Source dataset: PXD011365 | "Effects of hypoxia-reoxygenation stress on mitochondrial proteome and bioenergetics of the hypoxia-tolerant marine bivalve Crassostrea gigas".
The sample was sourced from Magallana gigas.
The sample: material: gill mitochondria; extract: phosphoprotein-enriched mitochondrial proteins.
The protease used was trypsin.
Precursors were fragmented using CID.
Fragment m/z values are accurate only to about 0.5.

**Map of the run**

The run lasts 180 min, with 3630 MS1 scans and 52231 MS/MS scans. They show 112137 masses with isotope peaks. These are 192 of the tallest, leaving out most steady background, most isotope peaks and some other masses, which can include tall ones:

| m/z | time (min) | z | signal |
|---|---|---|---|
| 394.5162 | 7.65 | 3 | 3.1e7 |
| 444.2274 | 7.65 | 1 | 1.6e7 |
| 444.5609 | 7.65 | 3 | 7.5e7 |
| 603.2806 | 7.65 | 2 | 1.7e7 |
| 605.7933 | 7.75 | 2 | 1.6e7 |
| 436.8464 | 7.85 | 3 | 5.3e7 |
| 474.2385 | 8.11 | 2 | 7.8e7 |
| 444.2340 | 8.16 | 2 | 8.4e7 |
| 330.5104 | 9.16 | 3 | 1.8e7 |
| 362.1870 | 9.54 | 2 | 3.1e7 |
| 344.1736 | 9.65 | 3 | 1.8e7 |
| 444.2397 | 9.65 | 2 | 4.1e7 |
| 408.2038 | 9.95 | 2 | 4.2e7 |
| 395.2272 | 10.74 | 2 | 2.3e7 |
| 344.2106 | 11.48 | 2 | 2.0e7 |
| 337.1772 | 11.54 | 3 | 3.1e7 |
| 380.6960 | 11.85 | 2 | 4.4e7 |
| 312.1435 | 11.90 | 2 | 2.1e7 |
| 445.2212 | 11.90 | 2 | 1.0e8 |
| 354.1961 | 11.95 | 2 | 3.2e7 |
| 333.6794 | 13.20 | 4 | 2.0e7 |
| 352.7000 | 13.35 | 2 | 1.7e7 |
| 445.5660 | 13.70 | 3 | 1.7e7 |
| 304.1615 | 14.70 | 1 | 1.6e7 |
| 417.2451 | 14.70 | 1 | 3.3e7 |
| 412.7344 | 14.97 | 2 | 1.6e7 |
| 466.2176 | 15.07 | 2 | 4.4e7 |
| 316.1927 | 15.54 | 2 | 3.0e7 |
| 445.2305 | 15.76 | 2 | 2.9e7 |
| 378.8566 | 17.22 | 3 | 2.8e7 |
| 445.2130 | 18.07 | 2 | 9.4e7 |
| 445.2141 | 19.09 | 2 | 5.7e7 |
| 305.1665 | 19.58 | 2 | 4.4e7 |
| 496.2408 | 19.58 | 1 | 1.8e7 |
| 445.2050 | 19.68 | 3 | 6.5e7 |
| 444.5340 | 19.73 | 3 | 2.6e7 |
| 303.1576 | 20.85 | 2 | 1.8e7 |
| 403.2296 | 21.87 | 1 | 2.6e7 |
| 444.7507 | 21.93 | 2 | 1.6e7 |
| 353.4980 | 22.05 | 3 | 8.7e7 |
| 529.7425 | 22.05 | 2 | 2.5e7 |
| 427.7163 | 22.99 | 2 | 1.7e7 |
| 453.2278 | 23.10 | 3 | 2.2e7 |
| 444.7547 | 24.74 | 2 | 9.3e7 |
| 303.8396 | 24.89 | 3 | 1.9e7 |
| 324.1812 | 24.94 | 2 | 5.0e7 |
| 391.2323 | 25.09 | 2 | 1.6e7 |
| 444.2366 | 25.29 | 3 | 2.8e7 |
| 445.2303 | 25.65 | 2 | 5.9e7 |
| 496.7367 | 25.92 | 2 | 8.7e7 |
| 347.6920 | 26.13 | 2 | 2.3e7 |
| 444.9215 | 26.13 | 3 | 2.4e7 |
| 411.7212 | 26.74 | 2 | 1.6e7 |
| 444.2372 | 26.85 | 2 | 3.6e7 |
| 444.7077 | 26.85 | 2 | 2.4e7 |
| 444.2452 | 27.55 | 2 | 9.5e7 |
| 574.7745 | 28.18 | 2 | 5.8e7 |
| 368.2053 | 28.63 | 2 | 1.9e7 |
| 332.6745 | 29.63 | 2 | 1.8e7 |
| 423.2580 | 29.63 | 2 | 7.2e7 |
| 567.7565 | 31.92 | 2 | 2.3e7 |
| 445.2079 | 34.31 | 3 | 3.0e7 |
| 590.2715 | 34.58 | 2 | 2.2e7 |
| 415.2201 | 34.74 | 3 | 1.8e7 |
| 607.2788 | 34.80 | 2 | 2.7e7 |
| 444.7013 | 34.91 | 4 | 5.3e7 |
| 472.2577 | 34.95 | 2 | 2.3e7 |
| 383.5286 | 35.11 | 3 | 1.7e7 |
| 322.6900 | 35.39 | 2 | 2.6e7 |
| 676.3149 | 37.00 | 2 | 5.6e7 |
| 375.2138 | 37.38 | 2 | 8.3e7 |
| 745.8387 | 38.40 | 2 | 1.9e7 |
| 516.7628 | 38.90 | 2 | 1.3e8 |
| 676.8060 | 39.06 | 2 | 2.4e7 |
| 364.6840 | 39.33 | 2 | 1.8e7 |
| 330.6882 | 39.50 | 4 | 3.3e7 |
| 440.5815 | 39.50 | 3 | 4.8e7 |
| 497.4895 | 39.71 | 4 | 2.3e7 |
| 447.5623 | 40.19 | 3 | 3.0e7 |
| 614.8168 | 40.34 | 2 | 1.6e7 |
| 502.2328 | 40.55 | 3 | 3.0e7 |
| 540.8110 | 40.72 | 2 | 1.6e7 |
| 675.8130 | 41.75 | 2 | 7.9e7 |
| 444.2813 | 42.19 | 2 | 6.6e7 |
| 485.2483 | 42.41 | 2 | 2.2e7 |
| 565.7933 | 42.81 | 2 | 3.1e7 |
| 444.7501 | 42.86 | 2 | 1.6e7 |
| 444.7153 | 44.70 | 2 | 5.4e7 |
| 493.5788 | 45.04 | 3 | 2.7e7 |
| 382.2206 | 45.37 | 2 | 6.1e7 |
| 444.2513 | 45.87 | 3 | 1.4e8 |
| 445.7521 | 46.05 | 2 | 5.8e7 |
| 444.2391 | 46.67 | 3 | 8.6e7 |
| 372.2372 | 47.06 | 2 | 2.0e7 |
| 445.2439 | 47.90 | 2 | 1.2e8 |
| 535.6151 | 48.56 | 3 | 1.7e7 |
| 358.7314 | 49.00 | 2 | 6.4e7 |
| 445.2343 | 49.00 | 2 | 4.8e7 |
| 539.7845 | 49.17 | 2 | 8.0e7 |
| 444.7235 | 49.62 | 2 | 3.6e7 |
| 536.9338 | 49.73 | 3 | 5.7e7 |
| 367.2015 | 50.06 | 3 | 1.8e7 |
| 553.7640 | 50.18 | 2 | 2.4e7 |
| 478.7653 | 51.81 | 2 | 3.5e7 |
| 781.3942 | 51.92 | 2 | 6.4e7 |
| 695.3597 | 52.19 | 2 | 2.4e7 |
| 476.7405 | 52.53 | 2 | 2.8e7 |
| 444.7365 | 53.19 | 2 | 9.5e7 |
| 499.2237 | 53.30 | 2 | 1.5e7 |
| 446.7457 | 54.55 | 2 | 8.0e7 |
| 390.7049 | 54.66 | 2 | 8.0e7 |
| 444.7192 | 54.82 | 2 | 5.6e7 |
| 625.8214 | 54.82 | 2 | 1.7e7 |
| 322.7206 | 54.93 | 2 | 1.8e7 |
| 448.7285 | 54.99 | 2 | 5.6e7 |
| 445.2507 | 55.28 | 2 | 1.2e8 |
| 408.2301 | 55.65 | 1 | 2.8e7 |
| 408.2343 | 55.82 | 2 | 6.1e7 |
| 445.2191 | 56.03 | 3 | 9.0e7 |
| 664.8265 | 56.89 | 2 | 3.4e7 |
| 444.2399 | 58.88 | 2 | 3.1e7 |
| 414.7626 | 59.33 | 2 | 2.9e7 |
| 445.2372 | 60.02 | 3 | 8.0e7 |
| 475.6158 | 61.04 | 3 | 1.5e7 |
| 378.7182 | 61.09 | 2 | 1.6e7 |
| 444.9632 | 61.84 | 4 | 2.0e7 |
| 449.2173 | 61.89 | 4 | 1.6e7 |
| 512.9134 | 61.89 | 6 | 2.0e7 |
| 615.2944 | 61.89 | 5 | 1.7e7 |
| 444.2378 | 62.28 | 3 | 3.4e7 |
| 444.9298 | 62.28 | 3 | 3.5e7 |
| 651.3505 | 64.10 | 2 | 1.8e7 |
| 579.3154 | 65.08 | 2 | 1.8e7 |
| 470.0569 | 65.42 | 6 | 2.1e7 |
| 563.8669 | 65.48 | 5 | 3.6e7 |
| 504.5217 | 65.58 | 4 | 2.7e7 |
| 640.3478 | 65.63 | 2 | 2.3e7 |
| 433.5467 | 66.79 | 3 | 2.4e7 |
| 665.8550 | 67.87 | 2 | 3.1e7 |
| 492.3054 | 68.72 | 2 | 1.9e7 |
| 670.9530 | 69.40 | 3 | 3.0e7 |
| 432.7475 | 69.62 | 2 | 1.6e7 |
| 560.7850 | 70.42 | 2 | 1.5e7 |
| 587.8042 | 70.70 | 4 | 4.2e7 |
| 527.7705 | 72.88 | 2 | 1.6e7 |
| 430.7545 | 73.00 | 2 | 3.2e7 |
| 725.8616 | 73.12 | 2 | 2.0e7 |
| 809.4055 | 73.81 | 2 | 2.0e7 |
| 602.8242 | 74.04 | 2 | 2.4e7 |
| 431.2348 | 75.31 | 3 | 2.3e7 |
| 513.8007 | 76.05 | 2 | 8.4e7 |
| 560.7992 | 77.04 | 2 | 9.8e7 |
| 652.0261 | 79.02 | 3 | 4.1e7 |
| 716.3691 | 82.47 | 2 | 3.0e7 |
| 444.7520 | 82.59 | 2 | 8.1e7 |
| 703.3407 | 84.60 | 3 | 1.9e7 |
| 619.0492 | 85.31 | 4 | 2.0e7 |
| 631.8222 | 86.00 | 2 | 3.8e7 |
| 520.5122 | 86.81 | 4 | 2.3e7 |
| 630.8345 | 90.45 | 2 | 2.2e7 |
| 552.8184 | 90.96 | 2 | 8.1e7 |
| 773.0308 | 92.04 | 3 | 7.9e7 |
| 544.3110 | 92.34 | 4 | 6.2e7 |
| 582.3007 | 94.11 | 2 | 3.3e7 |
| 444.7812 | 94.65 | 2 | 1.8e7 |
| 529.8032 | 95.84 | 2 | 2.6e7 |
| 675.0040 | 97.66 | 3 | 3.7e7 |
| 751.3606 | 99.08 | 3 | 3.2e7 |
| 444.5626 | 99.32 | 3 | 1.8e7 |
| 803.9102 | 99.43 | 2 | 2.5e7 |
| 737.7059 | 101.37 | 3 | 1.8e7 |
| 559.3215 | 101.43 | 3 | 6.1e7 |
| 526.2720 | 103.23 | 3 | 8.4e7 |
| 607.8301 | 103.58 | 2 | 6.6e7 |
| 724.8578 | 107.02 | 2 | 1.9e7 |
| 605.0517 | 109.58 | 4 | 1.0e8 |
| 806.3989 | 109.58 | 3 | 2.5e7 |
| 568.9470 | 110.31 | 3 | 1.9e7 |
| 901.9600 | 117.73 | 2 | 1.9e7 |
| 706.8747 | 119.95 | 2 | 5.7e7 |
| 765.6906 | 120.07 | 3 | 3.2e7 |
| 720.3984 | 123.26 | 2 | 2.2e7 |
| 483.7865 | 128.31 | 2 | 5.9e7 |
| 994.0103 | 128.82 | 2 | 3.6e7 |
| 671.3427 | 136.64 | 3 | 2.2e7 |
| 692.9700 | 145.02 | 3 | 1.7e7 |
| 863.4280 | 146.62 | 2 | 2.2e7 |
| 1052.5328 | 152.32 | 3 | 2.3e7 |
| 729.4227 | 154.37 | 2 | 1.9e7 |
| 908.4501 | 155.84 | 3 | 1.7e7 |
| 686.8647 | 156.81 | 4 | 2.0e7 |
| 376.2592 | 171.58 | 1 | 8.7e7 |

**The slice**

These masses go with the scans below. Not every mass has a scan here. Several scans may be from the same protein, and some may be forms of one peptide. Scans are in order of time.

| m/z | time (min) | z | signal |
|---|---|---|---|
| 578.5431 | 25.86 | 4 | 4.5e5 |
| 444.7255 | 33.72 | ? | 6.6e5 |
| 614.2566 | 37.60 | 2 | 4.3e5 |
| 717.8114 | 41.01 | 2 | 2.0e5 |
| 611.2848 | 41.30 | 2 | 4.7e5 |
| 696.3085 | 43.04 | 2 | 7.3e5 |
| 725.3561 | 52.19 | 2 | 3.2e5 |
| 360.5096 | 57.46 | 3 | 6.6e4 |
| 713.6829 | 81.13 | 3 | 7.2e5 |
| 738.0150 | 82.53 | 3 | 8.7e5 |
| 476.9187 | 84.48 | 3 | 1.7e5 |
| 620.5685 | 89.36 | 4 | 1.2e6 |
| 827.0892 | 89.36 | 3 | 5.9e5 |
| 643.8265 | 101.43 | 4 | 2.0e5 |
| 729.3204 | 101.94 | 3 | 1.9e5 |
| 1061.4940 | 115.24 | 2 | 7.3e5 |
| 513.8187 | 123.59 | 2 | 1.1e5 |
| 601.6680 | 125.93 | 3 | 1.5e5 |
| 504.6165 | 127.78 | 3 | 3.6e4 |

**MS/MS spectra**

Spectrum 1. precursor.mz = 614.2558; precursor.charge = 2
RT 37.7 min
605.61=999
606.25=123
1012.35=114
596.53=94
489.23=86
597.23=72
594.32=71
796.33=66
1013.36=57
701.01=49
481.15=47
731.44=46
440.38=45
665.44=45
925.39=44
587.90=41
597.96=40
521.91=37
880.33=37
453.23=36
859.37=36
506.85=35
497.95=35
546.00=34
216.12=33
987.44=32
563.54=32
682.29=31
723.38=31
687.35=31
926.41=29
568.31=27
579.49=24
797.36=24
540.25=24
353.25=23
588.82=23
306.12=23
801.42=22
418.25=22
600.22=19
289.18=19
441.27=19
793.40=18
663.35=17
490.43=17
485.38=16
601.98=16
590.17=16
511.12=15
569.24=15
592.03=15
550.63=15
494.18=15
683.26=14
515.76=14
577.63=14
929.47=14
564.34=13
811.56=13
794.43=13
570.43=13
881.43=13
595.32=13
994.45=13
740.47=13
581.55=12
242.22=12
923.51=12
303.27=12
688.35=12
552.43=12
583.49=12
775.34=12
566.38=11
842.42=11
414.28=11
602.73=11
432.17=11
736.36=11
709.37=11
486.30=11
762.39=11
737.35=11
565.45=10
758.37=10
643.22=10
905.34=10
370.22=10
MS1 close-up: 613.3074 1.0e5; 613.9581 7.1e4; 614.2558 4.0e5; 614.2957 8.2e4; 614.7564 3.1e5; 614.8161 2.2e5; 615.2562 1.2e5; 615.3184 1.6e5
Fragment assignments: 605.61 [prec-H2O²⁺]; 1012.35 [y8]; 796.33 [y6]; 1013.36 [y8 iso1]; 925.39 [y7]; 453.23 [y3]; 506.85 [y8²⁺]; 216.12 [b2]; 682.29 [y5]; 926.41 [y7 iso1]; 568.31 [y4]; 797.36 [y6 iso1]; 306.12 [y2]; 683.26 [y5 iso1]
Sequences that fit:
* TNSENNDFMR - confident
Protein: Monocarboxylate transporter 9 (CGI_10018850, K1R2K5, Magallana gigas)

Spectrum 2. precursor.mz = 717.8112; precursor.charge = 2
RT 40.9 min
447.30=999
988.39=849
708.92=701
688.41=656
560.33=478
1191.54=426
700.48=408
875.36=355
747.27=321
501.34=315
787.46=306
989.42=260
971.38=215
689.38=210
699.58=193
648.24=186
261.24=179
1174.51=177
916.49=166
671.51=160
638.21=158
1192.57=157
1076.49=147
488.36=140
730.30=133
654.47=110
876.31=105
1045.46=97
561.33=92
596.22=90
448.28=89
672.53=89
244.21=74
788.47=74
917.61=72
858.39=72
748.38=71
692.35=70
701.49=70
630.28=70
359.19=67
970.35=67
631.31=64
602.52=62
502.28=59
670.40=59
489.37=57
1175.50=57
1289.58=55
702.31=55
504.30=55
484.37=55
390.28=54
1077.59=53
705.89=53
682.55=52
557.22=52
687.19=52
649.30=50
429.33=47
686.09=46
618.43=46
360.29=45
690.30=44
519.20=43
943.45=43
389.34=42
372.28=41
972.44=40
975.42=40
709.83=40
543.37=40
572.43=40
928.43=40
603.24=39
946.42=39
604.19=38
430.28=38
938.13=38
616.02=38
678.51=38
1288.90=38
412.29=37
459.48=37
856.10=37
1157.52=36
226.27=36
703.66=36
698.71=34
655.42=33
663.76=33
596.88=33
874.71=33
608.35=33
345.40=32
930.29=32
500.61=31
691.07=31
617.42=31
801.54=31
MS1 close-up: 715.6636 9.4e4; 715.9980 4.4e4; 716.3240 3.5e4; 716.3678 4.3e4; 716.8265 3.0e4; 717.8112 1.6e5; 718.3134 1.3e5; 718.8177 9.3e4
Fragment assignments: 447.30 [y4]; 988.39 [b8]; 708.92 [prec-H2O²⁺]; 688.41 [y6]; 560.33 [y5]; 1191.54 [y10]; 875.36 [b7]; 747.27 [b6]; 787.46 [y7]; 989.42 [b8 iso1]; 971.38 [b8-NH3]; 689.38 [y6 iso1]; 648.24 [b5]; 261.24 [y2]; 1174.51 [b10]; 916.49 [y8]; 1192.57 [y10 iso1]; 1076.49 [y9]; 730.30 [b6-NH3]; 876.31 [b7 iso1]; 1045.46 [b9]; 561.33 [y5 iso1]; 596.22 [y10²⁺]; 448.28 [y4 iso1]; 788.47 [y7 iso1]; 917.61 [y8 iso1]; 858.39 [b7-NH3]; 748.38 [b6 iso1]; 630.28 [b5-H2O]; 359.19 [b3]; 970.35 [b8-H2O]; 670.40 [y6-H2O]; 1175.50 [b10 iso1]; 390.28 [y3]; 1077.59 [y9 iso1]; 649.30 [b5 iso1]; 429.33 [y4-H2O]; 519.20 [b4]; 372.28 [y3-H2O]; 972.44 [b8-NH3 iso1]; 543.37 [y5-NH3]; 1157.52 [b10-NH3]
Sequences that fit:
* (+57.02)-GEDC(+57.02)EVQIGENK - possible
* GE(+57.02)DC(+57.02)EVQIGENK - unlikely
Positional isomers that this scan does not fully resolve.
Protein: Alpha-crystallin B chain (CGI_10012084, K1PS84, Magallana gigas), if the peptide is right

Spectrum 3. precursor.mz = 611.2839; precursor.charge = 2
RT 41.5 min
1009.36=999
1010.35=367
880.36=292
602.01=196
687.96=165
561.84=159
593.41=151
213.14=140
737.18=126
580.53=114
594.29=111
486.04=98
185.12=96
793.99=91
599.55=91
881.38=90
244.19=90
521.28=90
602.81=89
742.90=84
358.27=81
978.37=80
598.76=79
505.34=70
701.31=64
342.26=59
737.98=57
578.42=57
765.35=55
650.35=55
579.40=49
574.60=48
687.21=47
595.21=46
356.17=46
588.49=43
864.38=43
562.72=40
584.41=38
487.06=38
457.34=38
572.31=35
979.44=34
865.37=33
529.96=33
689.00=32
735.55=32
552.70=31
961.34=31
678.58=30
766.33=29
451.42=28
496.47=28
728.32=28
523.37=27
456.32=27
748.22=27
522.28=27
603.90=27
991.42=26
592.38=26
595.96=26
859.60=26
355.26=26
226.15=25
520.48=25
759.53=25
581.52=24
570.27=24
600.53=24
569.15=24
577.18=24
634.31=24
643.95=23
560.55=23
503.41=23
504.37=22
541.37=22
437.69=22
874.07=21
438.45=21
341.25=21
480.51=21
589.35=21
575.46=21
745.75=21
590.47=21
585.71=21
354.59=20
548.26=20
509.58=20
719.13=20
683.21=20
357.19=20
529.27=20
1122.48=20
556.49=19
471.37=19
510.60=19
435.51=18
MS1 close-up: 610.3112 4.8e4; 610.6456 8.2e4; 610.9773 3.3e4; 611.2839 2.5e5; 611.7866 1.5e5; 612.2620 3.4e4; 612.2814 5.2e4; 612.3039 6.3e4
Fragment assignments: 1009.36 [y8]; 1010.35 [y8 iso1]; 880.36 [y7]; 561.84 [y9²⁺]; 213.14 [b2]; 185.12 [a2]; 881.38 [y7 iso1]; 244.19 [y2]; 521.28 [y4]; 358.27 [y3]; 978.37 [b8]; 701.31 [b6]; 342.26 [b3]; 765.35 [y6]; 650.35 [y5]; 864.38 [b7]; 457.34 [b4]; 572.31 [b5]; 979.44 [b8 iso1]; 961.34 [b8-NH3]; 766.33 [y6 iso1]; 522.28 [y4 iso1]; 991.42 [y8-H2O]; 226.15 [y2-H2O]; 683.21 [b6-H2O]; 1122.48 [y9]
Sequences that fit:
* VIEDDEYNPK - confident
Protein: Tyrosine-protein kinase (A0A8W8L0R2, Magallana gigas)

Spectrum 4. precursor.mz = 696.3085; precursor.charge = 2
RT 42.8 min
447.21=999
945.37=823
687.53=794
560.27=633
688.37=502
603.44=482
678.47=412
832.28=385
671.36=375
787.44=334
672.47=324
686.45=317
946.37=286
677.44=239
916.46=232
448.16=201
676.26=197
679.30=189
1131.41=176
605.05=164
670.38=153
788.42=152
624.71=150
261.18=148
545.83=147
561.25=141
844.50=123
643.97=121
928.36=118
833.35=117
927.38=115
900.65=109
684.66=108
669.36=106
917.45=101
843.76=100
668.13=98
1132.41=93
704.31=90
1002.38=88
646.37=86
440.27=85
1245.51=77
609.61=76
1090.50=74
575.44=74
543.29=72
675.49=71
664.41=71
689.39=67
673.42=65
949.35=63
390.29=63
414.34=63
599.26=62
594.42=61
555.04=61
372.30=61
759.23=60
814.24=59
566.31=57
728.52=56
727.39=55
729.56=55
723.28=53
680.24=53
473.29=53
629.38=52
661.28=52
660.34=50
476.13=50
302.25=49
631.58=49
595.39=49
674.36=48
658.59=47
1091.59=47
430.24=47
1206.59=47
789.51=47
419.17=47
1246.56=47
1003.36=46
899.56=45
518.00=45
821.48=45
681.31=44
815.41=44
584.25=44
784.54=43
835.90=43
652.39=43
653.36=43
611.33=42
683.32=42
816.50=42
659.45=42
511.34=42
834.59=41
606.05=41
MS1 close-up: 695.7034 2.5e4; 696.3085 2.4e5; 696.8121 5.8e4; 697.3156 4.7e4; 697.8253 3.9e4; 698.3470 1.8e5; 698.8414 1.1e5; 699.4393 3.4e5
Fragment assignments: 447.21 [y4]; 945.37 [b8]; 687.53 [prec-H2O²⁺]; 560.27 [y5]; 688.37 [y6]; 603.44 [y10²⁺]; 832.28 [b7]; 671.36 [y6-NH3]; 787.44 [y7]; 946.37 [b8 iso1]; 916.46 [y8]; 676.26 [a6]; 1131.41 [b10]; 605.05 [b5]; 670.38 [y6-H2O]; 788.42 [y7 iso1]; 261.18 [y2]; 545.83 [y9²⁺]; 561.25 [y5 iso1]; 928.36 [b8-NH3]; 833.35 [b7 iso1]; 927.38 [b8-H2O]; 917.45 [y8 iso1]; 1132.41 [b10 iso1]; 704.31 [b6]; 1002.38 [b9]; 1245.51 [b11]; 1090.50 [y9]; 543.29 [y5-NH3]; 689.39 [y6 iso1]; 390.29 [y3]; 814.24 [b7-H2O]; 476.13 [b4]; 1091.59 [y9 iso1]; 430.24 [y4-NH3]; 1246.56 [b11 iso1]; 1003.36 [b9 iso1]; 606.05 [b5 iso1]
Sequences that fit:
* GEDC(+71.04)EVQIGENK - probable
Protein: Alpha-crystallin B chain (CGI_10012084, K1PS84, Magallana gigas)

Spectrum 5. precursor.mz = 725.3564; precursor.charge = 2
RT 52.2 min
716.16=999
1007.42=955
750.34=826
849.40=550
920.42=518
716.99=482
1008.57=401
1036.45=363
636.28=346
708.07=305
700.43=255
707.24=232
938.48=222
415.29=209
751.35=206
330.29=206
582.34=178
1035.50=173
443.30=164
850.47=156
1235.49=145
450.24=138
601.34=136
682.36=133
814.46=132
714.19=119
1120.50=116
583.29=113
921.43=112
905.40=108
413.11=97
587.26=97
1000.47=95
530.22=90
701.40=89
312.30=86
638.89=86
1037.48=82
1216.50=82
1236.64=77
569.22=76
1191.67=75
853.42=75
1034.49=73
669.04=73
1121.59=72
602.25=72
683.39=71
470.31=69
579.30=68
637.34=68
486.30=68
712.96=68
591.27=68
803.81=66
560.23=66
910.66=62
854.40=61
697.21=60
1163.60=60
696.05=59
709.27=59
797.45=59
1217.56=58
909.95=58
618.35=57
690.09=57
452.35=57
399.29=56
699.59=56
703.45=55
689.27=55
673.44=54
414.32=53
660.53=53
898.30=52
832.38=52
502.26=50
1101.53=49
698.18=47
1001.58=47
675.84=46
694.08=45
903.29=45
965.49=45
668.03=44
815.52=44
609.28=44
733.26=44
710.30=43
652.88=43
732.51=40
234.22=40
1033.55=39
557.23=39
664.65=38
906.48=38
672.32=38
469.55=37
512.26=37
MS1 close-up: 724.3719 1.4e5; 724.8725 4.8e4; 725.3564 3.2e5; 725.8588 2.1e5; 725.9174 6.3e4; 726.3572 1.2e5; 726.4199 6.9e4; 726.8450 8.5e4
Fragment assignments: 716.16 [prec-H2O²⁺]; 1007.42 [y10]; 750.34 [y7]; 849.40 [y8]; 920.42 [y9]; 1008.57 [y10 iso1]; 636.28 [y6]; 700.43 [b7]; 415.29 [a4]; 751.35 [y7 iso1]; 330.29 [b3]; 443.30 [b4]; 850.47 [y8 iso1]; 1235.49 [y12]; 450.24 [y4]; 601.34 [b6]; 682.36 [b7-H2O]; 814.46 [b8]; 1120.50 [y11]; 921.43 [y9 iso1]; 1000.47 [b10]; 530.22 [b5]; 701.40 [b7 iso1]; 312.30 [b3-H2O]; 1216.50 [b12]; 1236.64 [y12 iso1]; 853.42 [b9-H2O]; 1121.59 [y11 iso1]; 602.25 [b6 iso1]; 683.39 [b7-H2O iso1]; 579.30 [y5]; 637.34 [y6 iso1]; 797.45 [b8-NH3]; 832.38 [y8-NH3]; 502.26 [a5]; 1101.53 [b11]; 1001.58 [b10 iso1]; 815.52 [b8 iso1]; 234.22 [y2]; 512.26 [b5-H2O]
Sequences that fit:
* LTDISAVNGETDSK - confident
Protein: Tyrosine-protein kinase (A0A8W8L0R2, Magallana gigas)

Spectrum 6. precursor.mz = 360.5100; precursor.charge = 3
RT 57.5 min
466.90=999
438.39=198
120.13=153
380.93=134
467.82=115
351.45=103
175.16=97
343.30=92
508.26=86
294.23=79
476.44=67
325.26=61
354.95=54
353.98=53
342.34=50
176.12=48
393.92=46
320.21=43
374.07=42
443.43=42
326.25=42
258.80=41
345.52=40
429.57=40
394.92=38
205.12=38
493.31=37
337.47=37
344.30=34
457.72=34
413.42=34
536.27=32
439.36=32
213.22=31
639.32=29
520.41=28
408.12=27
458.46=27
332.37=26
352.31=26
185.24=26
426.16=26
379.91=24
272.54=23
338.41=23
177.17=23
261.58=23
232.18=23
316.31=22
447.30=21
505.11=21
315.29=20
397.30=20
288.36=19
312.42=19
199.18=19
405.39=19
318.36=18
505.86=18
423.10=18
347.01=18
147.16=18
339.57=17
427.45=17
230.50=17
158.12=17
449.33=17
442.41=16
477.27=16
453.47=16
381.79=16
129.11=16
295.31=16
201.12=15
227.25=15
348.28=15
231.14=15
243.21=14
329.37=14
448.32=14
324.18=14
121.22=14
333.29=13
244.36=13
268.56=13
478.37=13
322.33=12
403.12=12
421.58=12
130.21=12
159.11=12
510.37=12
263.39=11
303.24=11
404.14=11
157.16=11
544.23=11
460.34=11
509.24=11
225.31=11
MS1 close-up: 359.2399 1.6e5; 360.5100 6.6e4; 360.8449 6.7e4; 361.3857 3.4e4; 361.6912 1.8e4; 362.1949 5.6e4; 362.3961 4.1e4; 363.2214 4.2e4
Fragment assignments: 466.90 [y8²⁺]; 438.39 [y7²⁺]; 120.13 [immonium F]; 380.93 [y6²⁺]; 294.23 [y2]; 205.12 [b2]; 536.27 [y4]
Sequences that fit:
* FGDSHLEFK - confident
Protein: Uncharacterized protein (A0A8W8N6E6, Magallana gigas)

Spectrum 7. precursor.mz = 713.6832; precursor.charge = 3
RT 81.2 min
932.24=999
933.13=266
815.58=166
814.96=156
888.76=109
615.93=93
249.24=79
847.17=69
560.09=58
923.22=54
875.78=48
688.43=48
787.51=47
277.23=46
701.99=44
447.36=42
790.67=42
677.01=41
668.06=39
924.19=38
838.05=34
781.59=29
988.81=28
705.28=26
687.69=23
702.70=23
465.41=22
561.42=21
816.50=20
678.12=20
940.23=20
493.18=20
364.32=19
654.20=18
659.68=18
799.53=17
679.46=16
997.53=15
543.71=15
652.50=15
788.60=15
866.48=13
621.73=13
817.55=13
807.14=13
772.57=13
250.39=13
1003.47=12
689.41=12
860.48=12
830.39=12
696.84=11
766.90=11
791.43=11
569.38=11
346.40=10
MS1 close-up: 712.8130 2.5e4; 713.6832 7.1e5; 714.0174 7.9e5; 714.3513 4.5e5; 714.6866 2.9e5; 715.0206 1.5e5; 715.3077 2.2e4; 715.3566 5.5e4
Fragment assignments: 932.24 [y17²⁺]; 814.96 [y15²⁺]; 888.76 [y16²⁺]; 249.24 [a2]; 847.17 [b15²⁺]; 688.43 [y6]; 787.51 [y7]; 277.23 [b2]; 447.36 [y4]; 790.67 [b14²⁺]; 677.01 [b12²⁺]; 668.06 [b12-H2O²⁺]; 838.05 [b15-H2O²⁺]; 781.59 [b14-H2O²⁺]; 788.60 [y7 iso1]; 689.41 [y6 iso1]
Sequences that fit:
* YLSFPARGEDSEVQIGENK - confident
Protein: a variant or close relative of Alpha-crystallin B chain (CGI_10012084, K1PS84, Magallana gigas)

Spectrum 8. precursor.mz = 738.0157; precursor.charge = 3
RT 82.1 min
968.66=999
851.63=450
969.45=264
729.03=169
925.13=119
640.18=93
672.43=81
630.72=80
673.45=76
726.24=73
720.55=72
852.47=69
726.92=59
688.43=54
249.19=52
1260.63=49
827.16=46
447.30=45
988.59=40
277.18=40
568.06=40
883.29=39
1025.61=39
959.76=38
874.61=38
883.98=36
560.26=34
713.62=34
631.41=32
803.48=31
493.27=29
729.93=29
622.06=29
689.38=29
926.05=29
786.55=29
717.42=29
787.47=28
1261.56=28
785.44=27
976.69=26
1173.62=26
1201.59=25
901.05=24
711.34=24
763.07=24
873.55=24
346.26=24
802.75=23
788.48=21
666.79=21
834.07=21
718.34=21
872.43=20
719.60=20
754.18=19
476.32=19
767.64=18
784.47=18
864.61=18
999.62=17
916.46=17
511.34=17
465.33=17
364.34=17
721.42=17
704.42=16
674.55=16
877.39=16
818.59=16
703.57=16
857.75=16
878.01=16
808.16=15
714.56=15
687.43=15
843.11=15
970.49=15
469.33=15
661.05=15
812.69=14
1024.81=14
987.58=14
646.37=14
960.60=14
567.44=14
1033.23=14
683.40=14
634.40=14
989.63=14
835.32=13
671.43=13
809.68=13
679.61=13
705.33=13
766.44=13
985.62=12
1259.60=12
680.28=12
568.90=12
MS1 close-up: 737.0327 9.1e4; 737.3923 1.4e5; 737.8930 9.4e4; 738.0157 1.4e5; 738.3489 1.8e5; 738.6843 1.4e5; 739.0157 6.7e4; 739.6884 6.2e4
Fragment assignments: 968.66 [y17²⁺]; 851.63 [y15²⁺]; 925.13 [y16²⁺]; 640.18 [b11-H2O²⁺ or y17-H2O³⁺]; 688.43 [y6]; 249.19 [a2]; 827.16 [b14²⁺]; 447.30 [y4]; 277.18 [b2]; 493.27 [b4-H2O]; 976.69 [b17²⁺]; 763.07 [b13²⁺]; 346.26 [b3-H2O]
Sequences that fit:
* YLSFPARGEDC(+57.02)EVQIGENK - confident
Protein: Alpha-crystallin B chain (CGI_10012084, K1PS84, Magallana gigas)

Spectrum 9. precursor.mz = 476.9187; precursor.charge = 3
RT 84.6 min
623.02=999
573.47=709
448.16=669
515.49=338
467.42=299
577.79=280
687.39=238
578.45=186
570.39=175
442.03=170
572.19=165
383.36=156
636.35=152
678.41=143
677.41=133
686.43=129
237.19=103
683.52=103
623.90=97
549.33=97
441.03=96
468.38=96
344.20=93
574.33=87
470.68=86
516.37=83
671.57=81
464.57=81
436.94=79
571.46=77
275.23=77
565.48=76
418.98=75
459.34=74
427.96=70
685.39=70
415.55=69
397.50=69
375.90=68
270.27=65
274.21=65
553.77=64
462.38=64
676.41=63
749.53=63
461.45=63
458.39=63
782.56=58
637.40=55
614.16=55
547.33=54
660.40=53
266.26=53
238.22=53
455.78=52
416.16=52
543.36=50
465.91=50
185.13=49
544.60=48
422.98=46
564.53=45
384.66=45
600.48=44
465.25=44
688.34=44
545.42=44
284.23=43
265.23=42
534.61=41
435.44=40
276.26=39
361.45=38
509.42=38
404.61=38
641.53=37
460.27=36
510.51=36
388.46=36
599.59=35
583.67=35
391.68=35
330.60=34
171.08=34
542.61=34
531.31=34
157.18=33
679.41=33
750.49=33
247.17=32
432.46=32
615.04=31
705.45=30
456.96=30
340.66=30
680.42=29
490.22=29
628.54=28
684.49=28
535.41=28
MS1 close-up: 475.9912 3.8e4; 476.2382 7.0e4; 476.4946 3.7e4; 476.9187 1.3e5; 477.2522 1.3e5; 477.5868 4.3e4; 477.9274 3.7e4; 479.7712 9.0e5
Fragment assignments: 623.02 [y11²⁺]; 573.47 [y10²⁺]; 448.16 [y12³⁺]; 636.35 [y5]; 549.33 [y4 or b6]; 441.03 [y7²⁺ or b9²⁺]; 671.57 [y12²⁺]; 749.53 [y6]; 637.40 [y5 iso1]; 185.13 [b2]; 284.23 [b3]; 750.49 [y6 iso1]
Sequences that fit:
* SPVGAHMLSNFIR - confident
Protein: Carboxypeptidase D (CGI_10014999, K1R4Y6, Magallana gigas)

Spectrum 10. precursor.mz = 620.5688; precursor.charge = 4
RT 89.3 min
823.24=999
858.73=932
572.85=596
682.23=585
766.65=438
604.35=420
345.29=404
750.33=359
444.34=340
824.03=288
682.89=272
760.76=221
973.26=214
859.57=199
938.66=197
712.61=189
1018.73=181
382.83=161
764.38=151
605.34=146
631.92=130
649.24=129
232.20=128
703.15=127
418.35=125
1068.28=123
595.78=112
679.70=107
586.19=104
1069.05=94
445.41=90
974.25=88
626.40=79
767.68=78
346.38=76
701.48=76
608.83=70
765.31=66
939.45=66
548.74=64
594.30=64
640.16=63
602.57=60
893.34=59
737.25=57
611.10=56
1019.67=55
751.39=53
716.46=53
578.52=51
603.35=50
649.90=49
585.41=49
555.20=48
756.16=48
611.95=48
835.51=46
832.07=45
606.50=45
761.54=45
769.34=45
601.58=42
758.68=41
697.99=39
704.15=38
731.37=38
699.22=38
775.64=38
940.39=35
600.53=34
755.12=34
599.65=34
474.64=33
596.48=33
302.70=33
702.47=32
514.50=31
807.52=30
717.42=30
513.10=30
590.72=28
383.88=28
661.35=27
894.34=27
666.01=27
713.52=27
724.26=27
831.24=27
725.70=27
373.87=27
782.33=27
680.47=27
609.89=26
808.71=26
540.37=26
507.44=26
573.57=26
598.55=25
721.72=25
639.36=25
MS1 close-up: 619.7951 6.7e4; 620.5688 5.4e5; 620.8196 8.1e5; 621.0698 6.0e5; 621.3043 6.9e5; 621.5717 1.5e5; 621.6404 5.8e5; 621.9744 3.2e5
Fragment assignments: 823.24 [b16²⁺]; 858.73 [b17²⁺]; 572.85 [b17³⁺]; 766.65 [b15²⁺]; 604.35 [y5]; 345.29 [y3]; 750.33 [b21³⁺]; 444.34 [y4]; 760.76 [y21³⁺]; 938.66 [b18²⁺]; 712.61 [b20³⁺]; 1018.73 [b19²⁺]; 382.83 [y6²⁺]; 764.38 [y6]; 605.34 [y5 iso1]; 232.20 [y2]; 418.35 [y7²⁺]; 1068.28 [b20²⁺]; 679.70 [b19³⁺]; 445.41 [y4 iso1]; 626.40 [b6]; 765.31 [y6 iso1]; 835.51 [y7]
Sequences that fit:
* SLAILQGDHTSHTAVIAC(+57.02)C(+57.02)VIGR - confident
Protein: Extracellular superoxide dismutase [Cu-Zn] (CGI_10004092, K1PY89, Magallana gigas)

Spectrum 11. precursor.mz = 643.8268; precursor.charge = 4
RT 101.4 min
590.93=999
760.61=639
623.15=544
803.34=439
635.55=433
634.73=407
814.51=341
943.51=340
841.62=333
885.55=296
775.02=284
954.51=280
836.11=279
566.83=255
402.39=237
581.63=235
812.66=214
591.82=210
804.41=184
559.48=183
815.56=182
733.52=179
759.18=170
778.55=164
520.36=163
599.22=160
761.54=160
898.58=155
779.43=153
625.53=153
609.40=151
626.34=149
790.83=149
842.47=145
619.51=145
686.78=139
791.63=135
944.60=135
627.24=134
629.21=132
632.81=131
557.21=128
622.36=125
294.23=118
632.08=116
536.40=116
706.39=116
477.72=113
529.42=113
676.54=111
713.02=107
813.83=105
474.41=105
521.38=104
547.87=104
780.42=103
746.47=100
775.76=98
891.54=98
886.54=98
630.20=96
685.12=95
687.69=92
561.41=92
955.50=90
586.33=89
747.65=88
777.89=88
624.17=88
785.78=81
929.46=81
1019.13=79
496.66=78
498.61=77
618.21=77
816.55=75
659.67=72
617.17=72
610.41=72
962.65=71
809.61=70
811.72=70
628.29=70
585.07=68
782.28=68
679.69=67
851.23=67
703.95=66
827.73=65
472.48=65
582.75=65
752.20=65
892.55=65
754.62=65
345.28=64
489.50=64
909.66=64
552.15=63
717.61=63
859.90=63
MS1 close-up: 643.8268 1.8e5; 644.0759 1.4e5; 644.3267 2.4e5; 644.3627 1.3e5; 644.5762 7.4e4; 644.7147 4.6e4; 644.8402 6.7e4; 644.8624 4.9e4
Fragment assignments: 590.93 [b15³⁺]; 760.61 [b20³⁺ or b6-H2O]; 623.15 [b16³⁺]; 803.34 [y7]; 841.62 [y15²⁺]; 885.55 [b15²⁺]; 804.41 [y7 iso1]; 733.52 [y13²⁺]; 778.55 [b6]; 520.36 [y4]; 790.83 [y14²⁺]; 294.23 [y2]; 536.40 [b4]; 706.39 [y6]; 676.54 [y12²⁺]; 891.54 [b7]; 1019.13 [y18²⁺]; 892.55 [b7 iso1]
Sequences that fit:
* HLWVLEITDNPGKHEPGEPEFK - confident
Protein: Carboxypeptidase D (CGI_10014999, K1R4Y6, Magallana gigas)

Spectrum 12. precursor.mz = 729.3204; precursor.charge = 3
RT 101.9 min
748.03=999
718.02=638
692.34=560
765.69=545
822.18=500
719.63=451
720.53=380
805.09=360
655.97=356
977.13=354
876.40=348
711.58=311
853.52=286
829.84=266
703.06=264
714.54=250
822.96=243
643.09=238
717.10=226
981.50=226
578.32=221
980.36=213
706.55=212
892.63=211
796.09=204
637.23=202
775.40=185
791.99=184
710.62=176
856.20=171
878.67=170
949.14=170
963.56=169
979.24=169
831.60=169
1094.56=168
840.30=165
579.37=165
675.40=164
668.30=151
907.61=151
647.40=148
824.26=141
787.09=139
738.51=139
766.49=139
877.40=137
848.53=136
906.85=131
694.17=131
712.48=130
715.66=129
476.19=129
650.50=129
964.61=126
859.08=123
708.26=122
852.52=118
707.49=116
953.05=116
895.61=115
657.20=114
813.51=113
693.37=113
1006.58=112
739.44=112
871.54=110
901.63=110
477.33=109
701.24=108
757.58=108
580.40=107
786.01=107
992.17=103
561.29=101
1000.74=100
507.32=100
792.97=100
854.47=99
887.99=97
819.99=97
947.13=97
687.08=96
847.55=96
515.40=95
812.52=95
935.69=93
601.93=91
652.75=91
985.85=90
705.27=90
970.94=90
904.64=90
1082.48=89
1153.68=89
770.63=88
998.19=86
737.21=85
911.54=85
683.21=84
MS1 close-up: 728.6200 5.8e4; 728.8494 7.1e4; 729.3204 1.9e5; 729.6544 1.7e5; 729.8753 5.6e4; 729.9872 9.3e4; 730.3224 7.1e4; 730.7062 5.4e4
Fragment assignments: 748.03 [y12²⁺]; 692.34 [b6]; 805.09 [y13²⁺]; 655.97 [b11²⁺]; 876.40 [y7]; 578.32 [b5]; 706.55 [b12²⁺]; 892.63 [b15²⁺]; 775.40 [y6]; 949.14 [b16²⁺]; 647.40 [y5]; 877.40 [y7 iso1]; 693.37 [b6 iso1]; 1006.58 [b17²⁺]; 561.29 [y9²⁺ or b5-NH3]; 507.32 [b4]; 904.64 [y15²⁺]
Sequences that fit:
* SQYQANPFENMTQDEIDR - confident
Protein: Class II aldolase/adducin N-terminal domain-containing protein (A0A8W8IMS4, Magallana gigas)

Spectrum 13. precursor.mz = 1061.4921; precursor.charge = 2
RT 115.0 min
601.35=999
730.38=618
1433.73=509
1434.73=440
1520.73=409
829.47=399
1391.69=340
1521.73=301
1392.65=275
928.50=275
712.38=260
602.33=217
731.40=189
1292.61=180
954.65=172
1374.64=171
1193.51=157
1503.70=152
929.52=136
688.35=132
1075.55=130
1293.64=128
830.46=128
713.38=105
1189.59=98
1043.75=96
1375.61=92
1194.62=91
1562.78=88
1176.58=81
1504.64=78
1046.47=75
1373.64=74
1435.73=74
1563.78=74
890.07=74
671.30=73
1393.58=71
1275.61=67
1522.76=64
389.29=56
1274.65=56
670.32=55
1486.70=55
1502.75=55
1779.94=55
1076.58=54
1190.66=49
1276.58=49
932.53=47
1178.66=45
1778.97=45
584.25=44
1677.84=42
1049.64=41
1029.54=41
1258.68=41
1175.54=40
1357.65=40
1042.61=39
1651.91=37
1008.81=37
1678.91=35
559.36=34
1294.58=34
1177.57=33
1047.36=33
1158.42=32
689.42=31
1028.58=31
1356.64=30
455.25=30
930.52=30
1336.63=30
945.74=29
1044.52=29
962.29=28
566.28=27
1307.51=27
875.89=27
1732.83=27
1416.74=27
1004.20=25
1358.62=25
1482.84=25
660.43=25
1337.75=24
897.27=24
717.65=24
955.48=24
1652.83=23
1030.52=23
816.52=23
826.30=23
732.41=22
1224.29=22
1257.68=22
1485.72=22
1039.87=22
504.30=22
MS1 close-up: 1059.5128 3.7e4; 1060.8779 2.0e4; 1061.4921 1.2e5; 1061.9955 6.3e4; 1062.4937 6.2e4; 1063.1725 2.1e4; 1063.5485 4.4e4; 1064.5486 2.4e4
Fragment assignments: none made
Sequences that fit: unidentified

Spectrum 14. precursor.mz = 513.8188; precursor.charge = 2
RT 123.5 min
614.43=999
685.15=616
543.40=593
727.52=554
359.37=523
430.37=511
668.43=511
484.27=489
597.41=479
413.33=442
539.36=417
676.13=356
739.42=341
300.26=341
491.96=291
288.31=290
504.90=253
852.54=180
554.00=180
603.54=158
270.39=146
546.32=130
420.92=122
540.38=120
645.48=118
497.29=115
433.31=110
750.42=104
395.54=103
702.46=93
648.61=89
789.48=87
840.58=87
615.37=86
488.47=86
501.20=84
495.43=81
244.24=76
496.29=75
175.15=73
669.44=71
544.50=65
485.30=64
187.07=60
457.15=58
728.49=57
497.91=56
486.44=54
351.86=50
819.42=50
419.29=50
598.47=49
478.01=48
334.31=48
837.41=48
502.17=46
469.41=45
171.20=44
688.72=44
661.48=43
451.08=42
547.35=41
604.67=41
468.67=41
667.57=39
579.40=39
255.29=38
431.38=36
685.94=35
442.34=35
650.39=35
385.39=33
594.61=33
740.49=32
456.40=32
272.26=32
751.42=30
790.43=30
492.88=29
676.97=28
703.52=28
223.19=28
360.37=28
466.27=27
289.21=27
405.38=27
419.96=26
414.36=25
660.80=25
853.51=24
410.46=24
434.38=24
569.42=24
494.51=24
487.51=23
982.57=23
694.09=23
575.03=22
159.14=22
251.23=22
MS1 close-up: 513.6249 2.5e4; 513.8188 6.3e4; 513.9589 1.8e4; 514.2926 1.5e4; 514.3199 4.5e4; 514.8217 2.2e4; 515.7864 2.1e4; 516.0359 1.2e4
Fragment assignments: 614.43 [y6]; 543.40 [y5]; 727.52 [y7]; 359.37 [y3]; 430.37 [y4]; 668.43 [b7]; 484.27 [b5]; 597.41 [b6]; 413.33 [b4]; 739.42 [b8]; 300.26 [b3]; 288.31 [y2]; 504.90 [prec-H2O²⁺]; 852.54 [b9]; 420.92 [y8²⁺]; 840.58 [y8]; 615.37 [y6 iso1]; 175.15 [y1]; 669.44 [b7 iso1]; 544.50 [y5 iso1]; 485.30 [b5 iso1]; 187.07 [b2]; 728.49 [y7 iso1]; 598.47 [b6 iso1]; 579.40 [b6-H2O]; 431.38 [y4 iso1]; 650.39 [b7-H2O]; 740.49 [b8 iso1]; 360.37 [y3 iso1]; 466.27 [b5-H2O]; 414.36 [b4 iso1]; 853.51 [b9 iso1]; 569.42 [a6]; 159.14 [a2]
Sequences that fit:
* DALLALAALR - confident
Protein: Solute carrier family 2, facilitated glucose transporter member 8 (CGI_10009522, K1QZW5, Magallana gigas)

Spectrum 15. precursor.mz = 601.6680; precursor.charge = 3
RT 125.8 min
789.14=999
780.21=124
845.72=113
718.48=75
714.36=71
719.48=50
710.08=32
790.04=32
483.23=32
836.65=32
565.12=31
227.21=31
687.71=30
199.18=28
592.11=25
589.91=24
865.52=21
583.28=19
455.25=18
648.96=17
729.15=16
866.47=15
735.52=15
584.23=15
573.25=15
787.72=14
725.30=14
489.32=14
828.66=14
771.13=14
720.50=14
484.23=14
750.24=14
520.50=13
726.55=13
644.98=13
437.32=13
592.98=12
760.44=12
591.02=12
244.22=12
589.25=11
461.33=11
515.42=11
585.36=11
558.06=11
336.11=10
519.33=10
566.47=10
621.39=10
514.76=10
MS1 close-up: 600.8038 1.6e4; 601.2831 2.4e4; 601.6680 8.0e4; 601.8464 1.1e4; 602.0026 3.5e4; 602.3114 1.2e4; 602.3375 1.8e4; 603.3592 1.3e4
Fragment assignments: none made
Sequences that fit: none found

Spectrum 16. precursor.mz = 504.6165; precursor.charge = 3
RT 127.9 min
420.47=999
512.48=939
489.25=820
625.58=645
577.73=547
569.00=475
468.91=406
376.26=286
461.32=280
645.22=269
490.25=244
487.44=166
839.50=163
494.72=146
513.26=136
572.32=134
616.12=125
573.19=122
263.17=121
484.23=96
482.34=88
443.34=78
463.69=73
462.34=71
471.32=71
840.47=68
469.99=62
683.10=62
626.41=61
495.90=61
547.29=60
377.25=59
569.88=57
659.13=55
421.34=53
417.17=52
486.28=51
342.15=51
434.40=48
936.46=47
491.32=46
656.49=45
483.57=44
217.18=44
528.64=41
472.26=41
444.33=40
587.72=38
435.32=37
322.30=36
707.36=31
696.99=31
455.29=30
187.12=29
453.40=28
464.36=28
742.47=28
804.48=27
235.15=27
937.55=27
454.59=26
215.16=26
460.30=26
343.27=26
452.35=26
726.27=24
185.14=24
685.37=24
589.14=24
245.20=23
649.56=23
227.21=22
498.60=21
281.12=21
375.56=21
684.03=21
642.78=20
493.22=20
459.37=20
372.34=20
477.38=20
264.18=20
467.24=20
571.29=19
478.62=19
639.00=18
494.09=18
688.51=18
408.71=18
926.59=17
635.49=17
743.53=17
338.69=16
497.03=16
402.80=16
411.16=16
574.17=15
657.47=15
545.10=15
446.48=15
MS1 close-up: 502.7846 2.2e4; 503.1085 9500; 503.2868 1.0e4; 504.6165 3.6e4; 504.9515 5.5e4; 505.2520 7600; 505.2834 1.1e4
Fragment assignments: 420.47 [y7²⁺]; 512.48 [y9²⁺]; 489.25 [b4]; 625.58 [y11²⁺]; 569.00 [y10²⁺]; 376.26 [b3]; 461.32 [a4]; 490.25 [b4 iso1]; 839.50 [y7]; 572.32 [y4]; 263.17 [b2]; 840.47 [y7 iso1]; 377.25 [b3 iso1]; 742.47 [y6]; 235.15 [a2]; 685.37 [y5]; 743.53 [y6 iso1]
Sequences that fit:
* FDLIPSPGIHLFR - confident
Protein: Mitochondrial chaperone BCS1 (A0A8W8I8N0, Magallana gigas)

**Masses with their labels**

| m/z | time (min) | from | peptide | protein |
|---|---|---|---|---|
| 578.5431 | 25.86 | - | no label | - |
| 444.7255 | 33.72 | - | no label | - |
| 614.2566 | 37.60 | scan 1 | TNSENNDFMR | Monocarboxylate transporter 9 (K1R2K5) |
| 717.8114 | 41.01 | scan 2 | (+57.02)-GEDC(+57.02)EVQIGENK (only a guess) | Alpha-crystallin B chain (K1PS84), if the peptide is right |
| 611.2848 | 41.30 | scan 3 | VIEDDEYNPK | Tyrosine-protein kinase (A0A8W8L0R2) |
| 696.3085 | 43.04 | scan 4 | GEDC(+71.04)EVQIGENK | Alpha-crystallin B chain (K1PS84) |
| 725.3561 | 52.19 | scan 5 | LTDISAVNGETDSK | Tyrosine-protein kinase (A0A8W8L0R2) |
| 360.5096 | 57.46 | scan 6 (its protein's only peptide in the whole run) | FGDSHLEFK | Uncharacterized protein (A0A8W8N6E6) (rests on one peptide) |
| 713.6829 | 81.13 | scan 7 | YLSFPARGEDSEVQIGENK | a variant or close relative of Alpha-crystallin B chain (K1PS84) |
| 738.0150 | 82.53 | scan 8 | YLSFPARGEDC(+57.02)EVQIGENK | Alpha-crystallin B chain (K1PS84) |
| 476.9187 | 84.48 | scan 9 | SPVGAHMLSNFIR | Carboxypeptidase D (K1R4Y6) |
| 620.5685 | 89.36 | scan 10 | SLAILQGDHTSHTAVIAC(+57.02)C(+57.02)VIGR | Extracellular superoxide dismutase [Cu-Zn] (K1PY89) |
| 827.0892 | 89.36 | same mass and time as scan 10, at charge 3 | SLAILQGDHTSHTAVIAC(+57.02)C(+57.02)VIGR | Extracellular superoxide dismutase [Cu-Zn] (K1PY89) |
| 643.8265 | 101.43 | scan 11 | HLWVLEITDNPGKHEPGEPEFK | Carboxypeptidase D (K1R4Y6) |
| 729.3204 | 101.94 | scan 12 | SQYQANPFENMTQDEIDR | Class II aldolase/adducin N-terminal domain-containing protein (A0A8W8IMS4) |
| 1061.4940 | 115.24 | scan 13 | no label | - |
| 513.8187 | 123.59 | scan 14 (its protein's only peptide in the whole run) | DALLALAALR | Solute carrier family 2, facilitated glucose transporter member 8 (K1QZW5) (rests on one peptide) |
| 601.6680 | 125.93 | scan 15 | no label | - |
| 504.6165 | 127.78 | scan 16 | FDLIPSPGIHLFR | Mitochondrial chaperone BCS1 (A0A8W8I8N0) |

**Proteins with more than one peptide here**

- Scans 3 and 5: 2 peptides of Tyrosine-protein kinase (A0A8W8L0R2, Magallana gigas). These scans cover residues 15-28 and 395-404 of its 517 residues.
- Scans 4, 7 and 8: 3 peptides of Alpha-crystallin B chain (CGI_10012084, K1PS84, Magallana gigas) or of its close relatives. Scan 2 may belong here too.
- Scans 9 and 11: 2 peptides of Carboxypeptidase D (CGI_10014999, K1R4Y6, Magallana gigas). These scans cover residues 511-532 and 940-952 of its 1793 residues.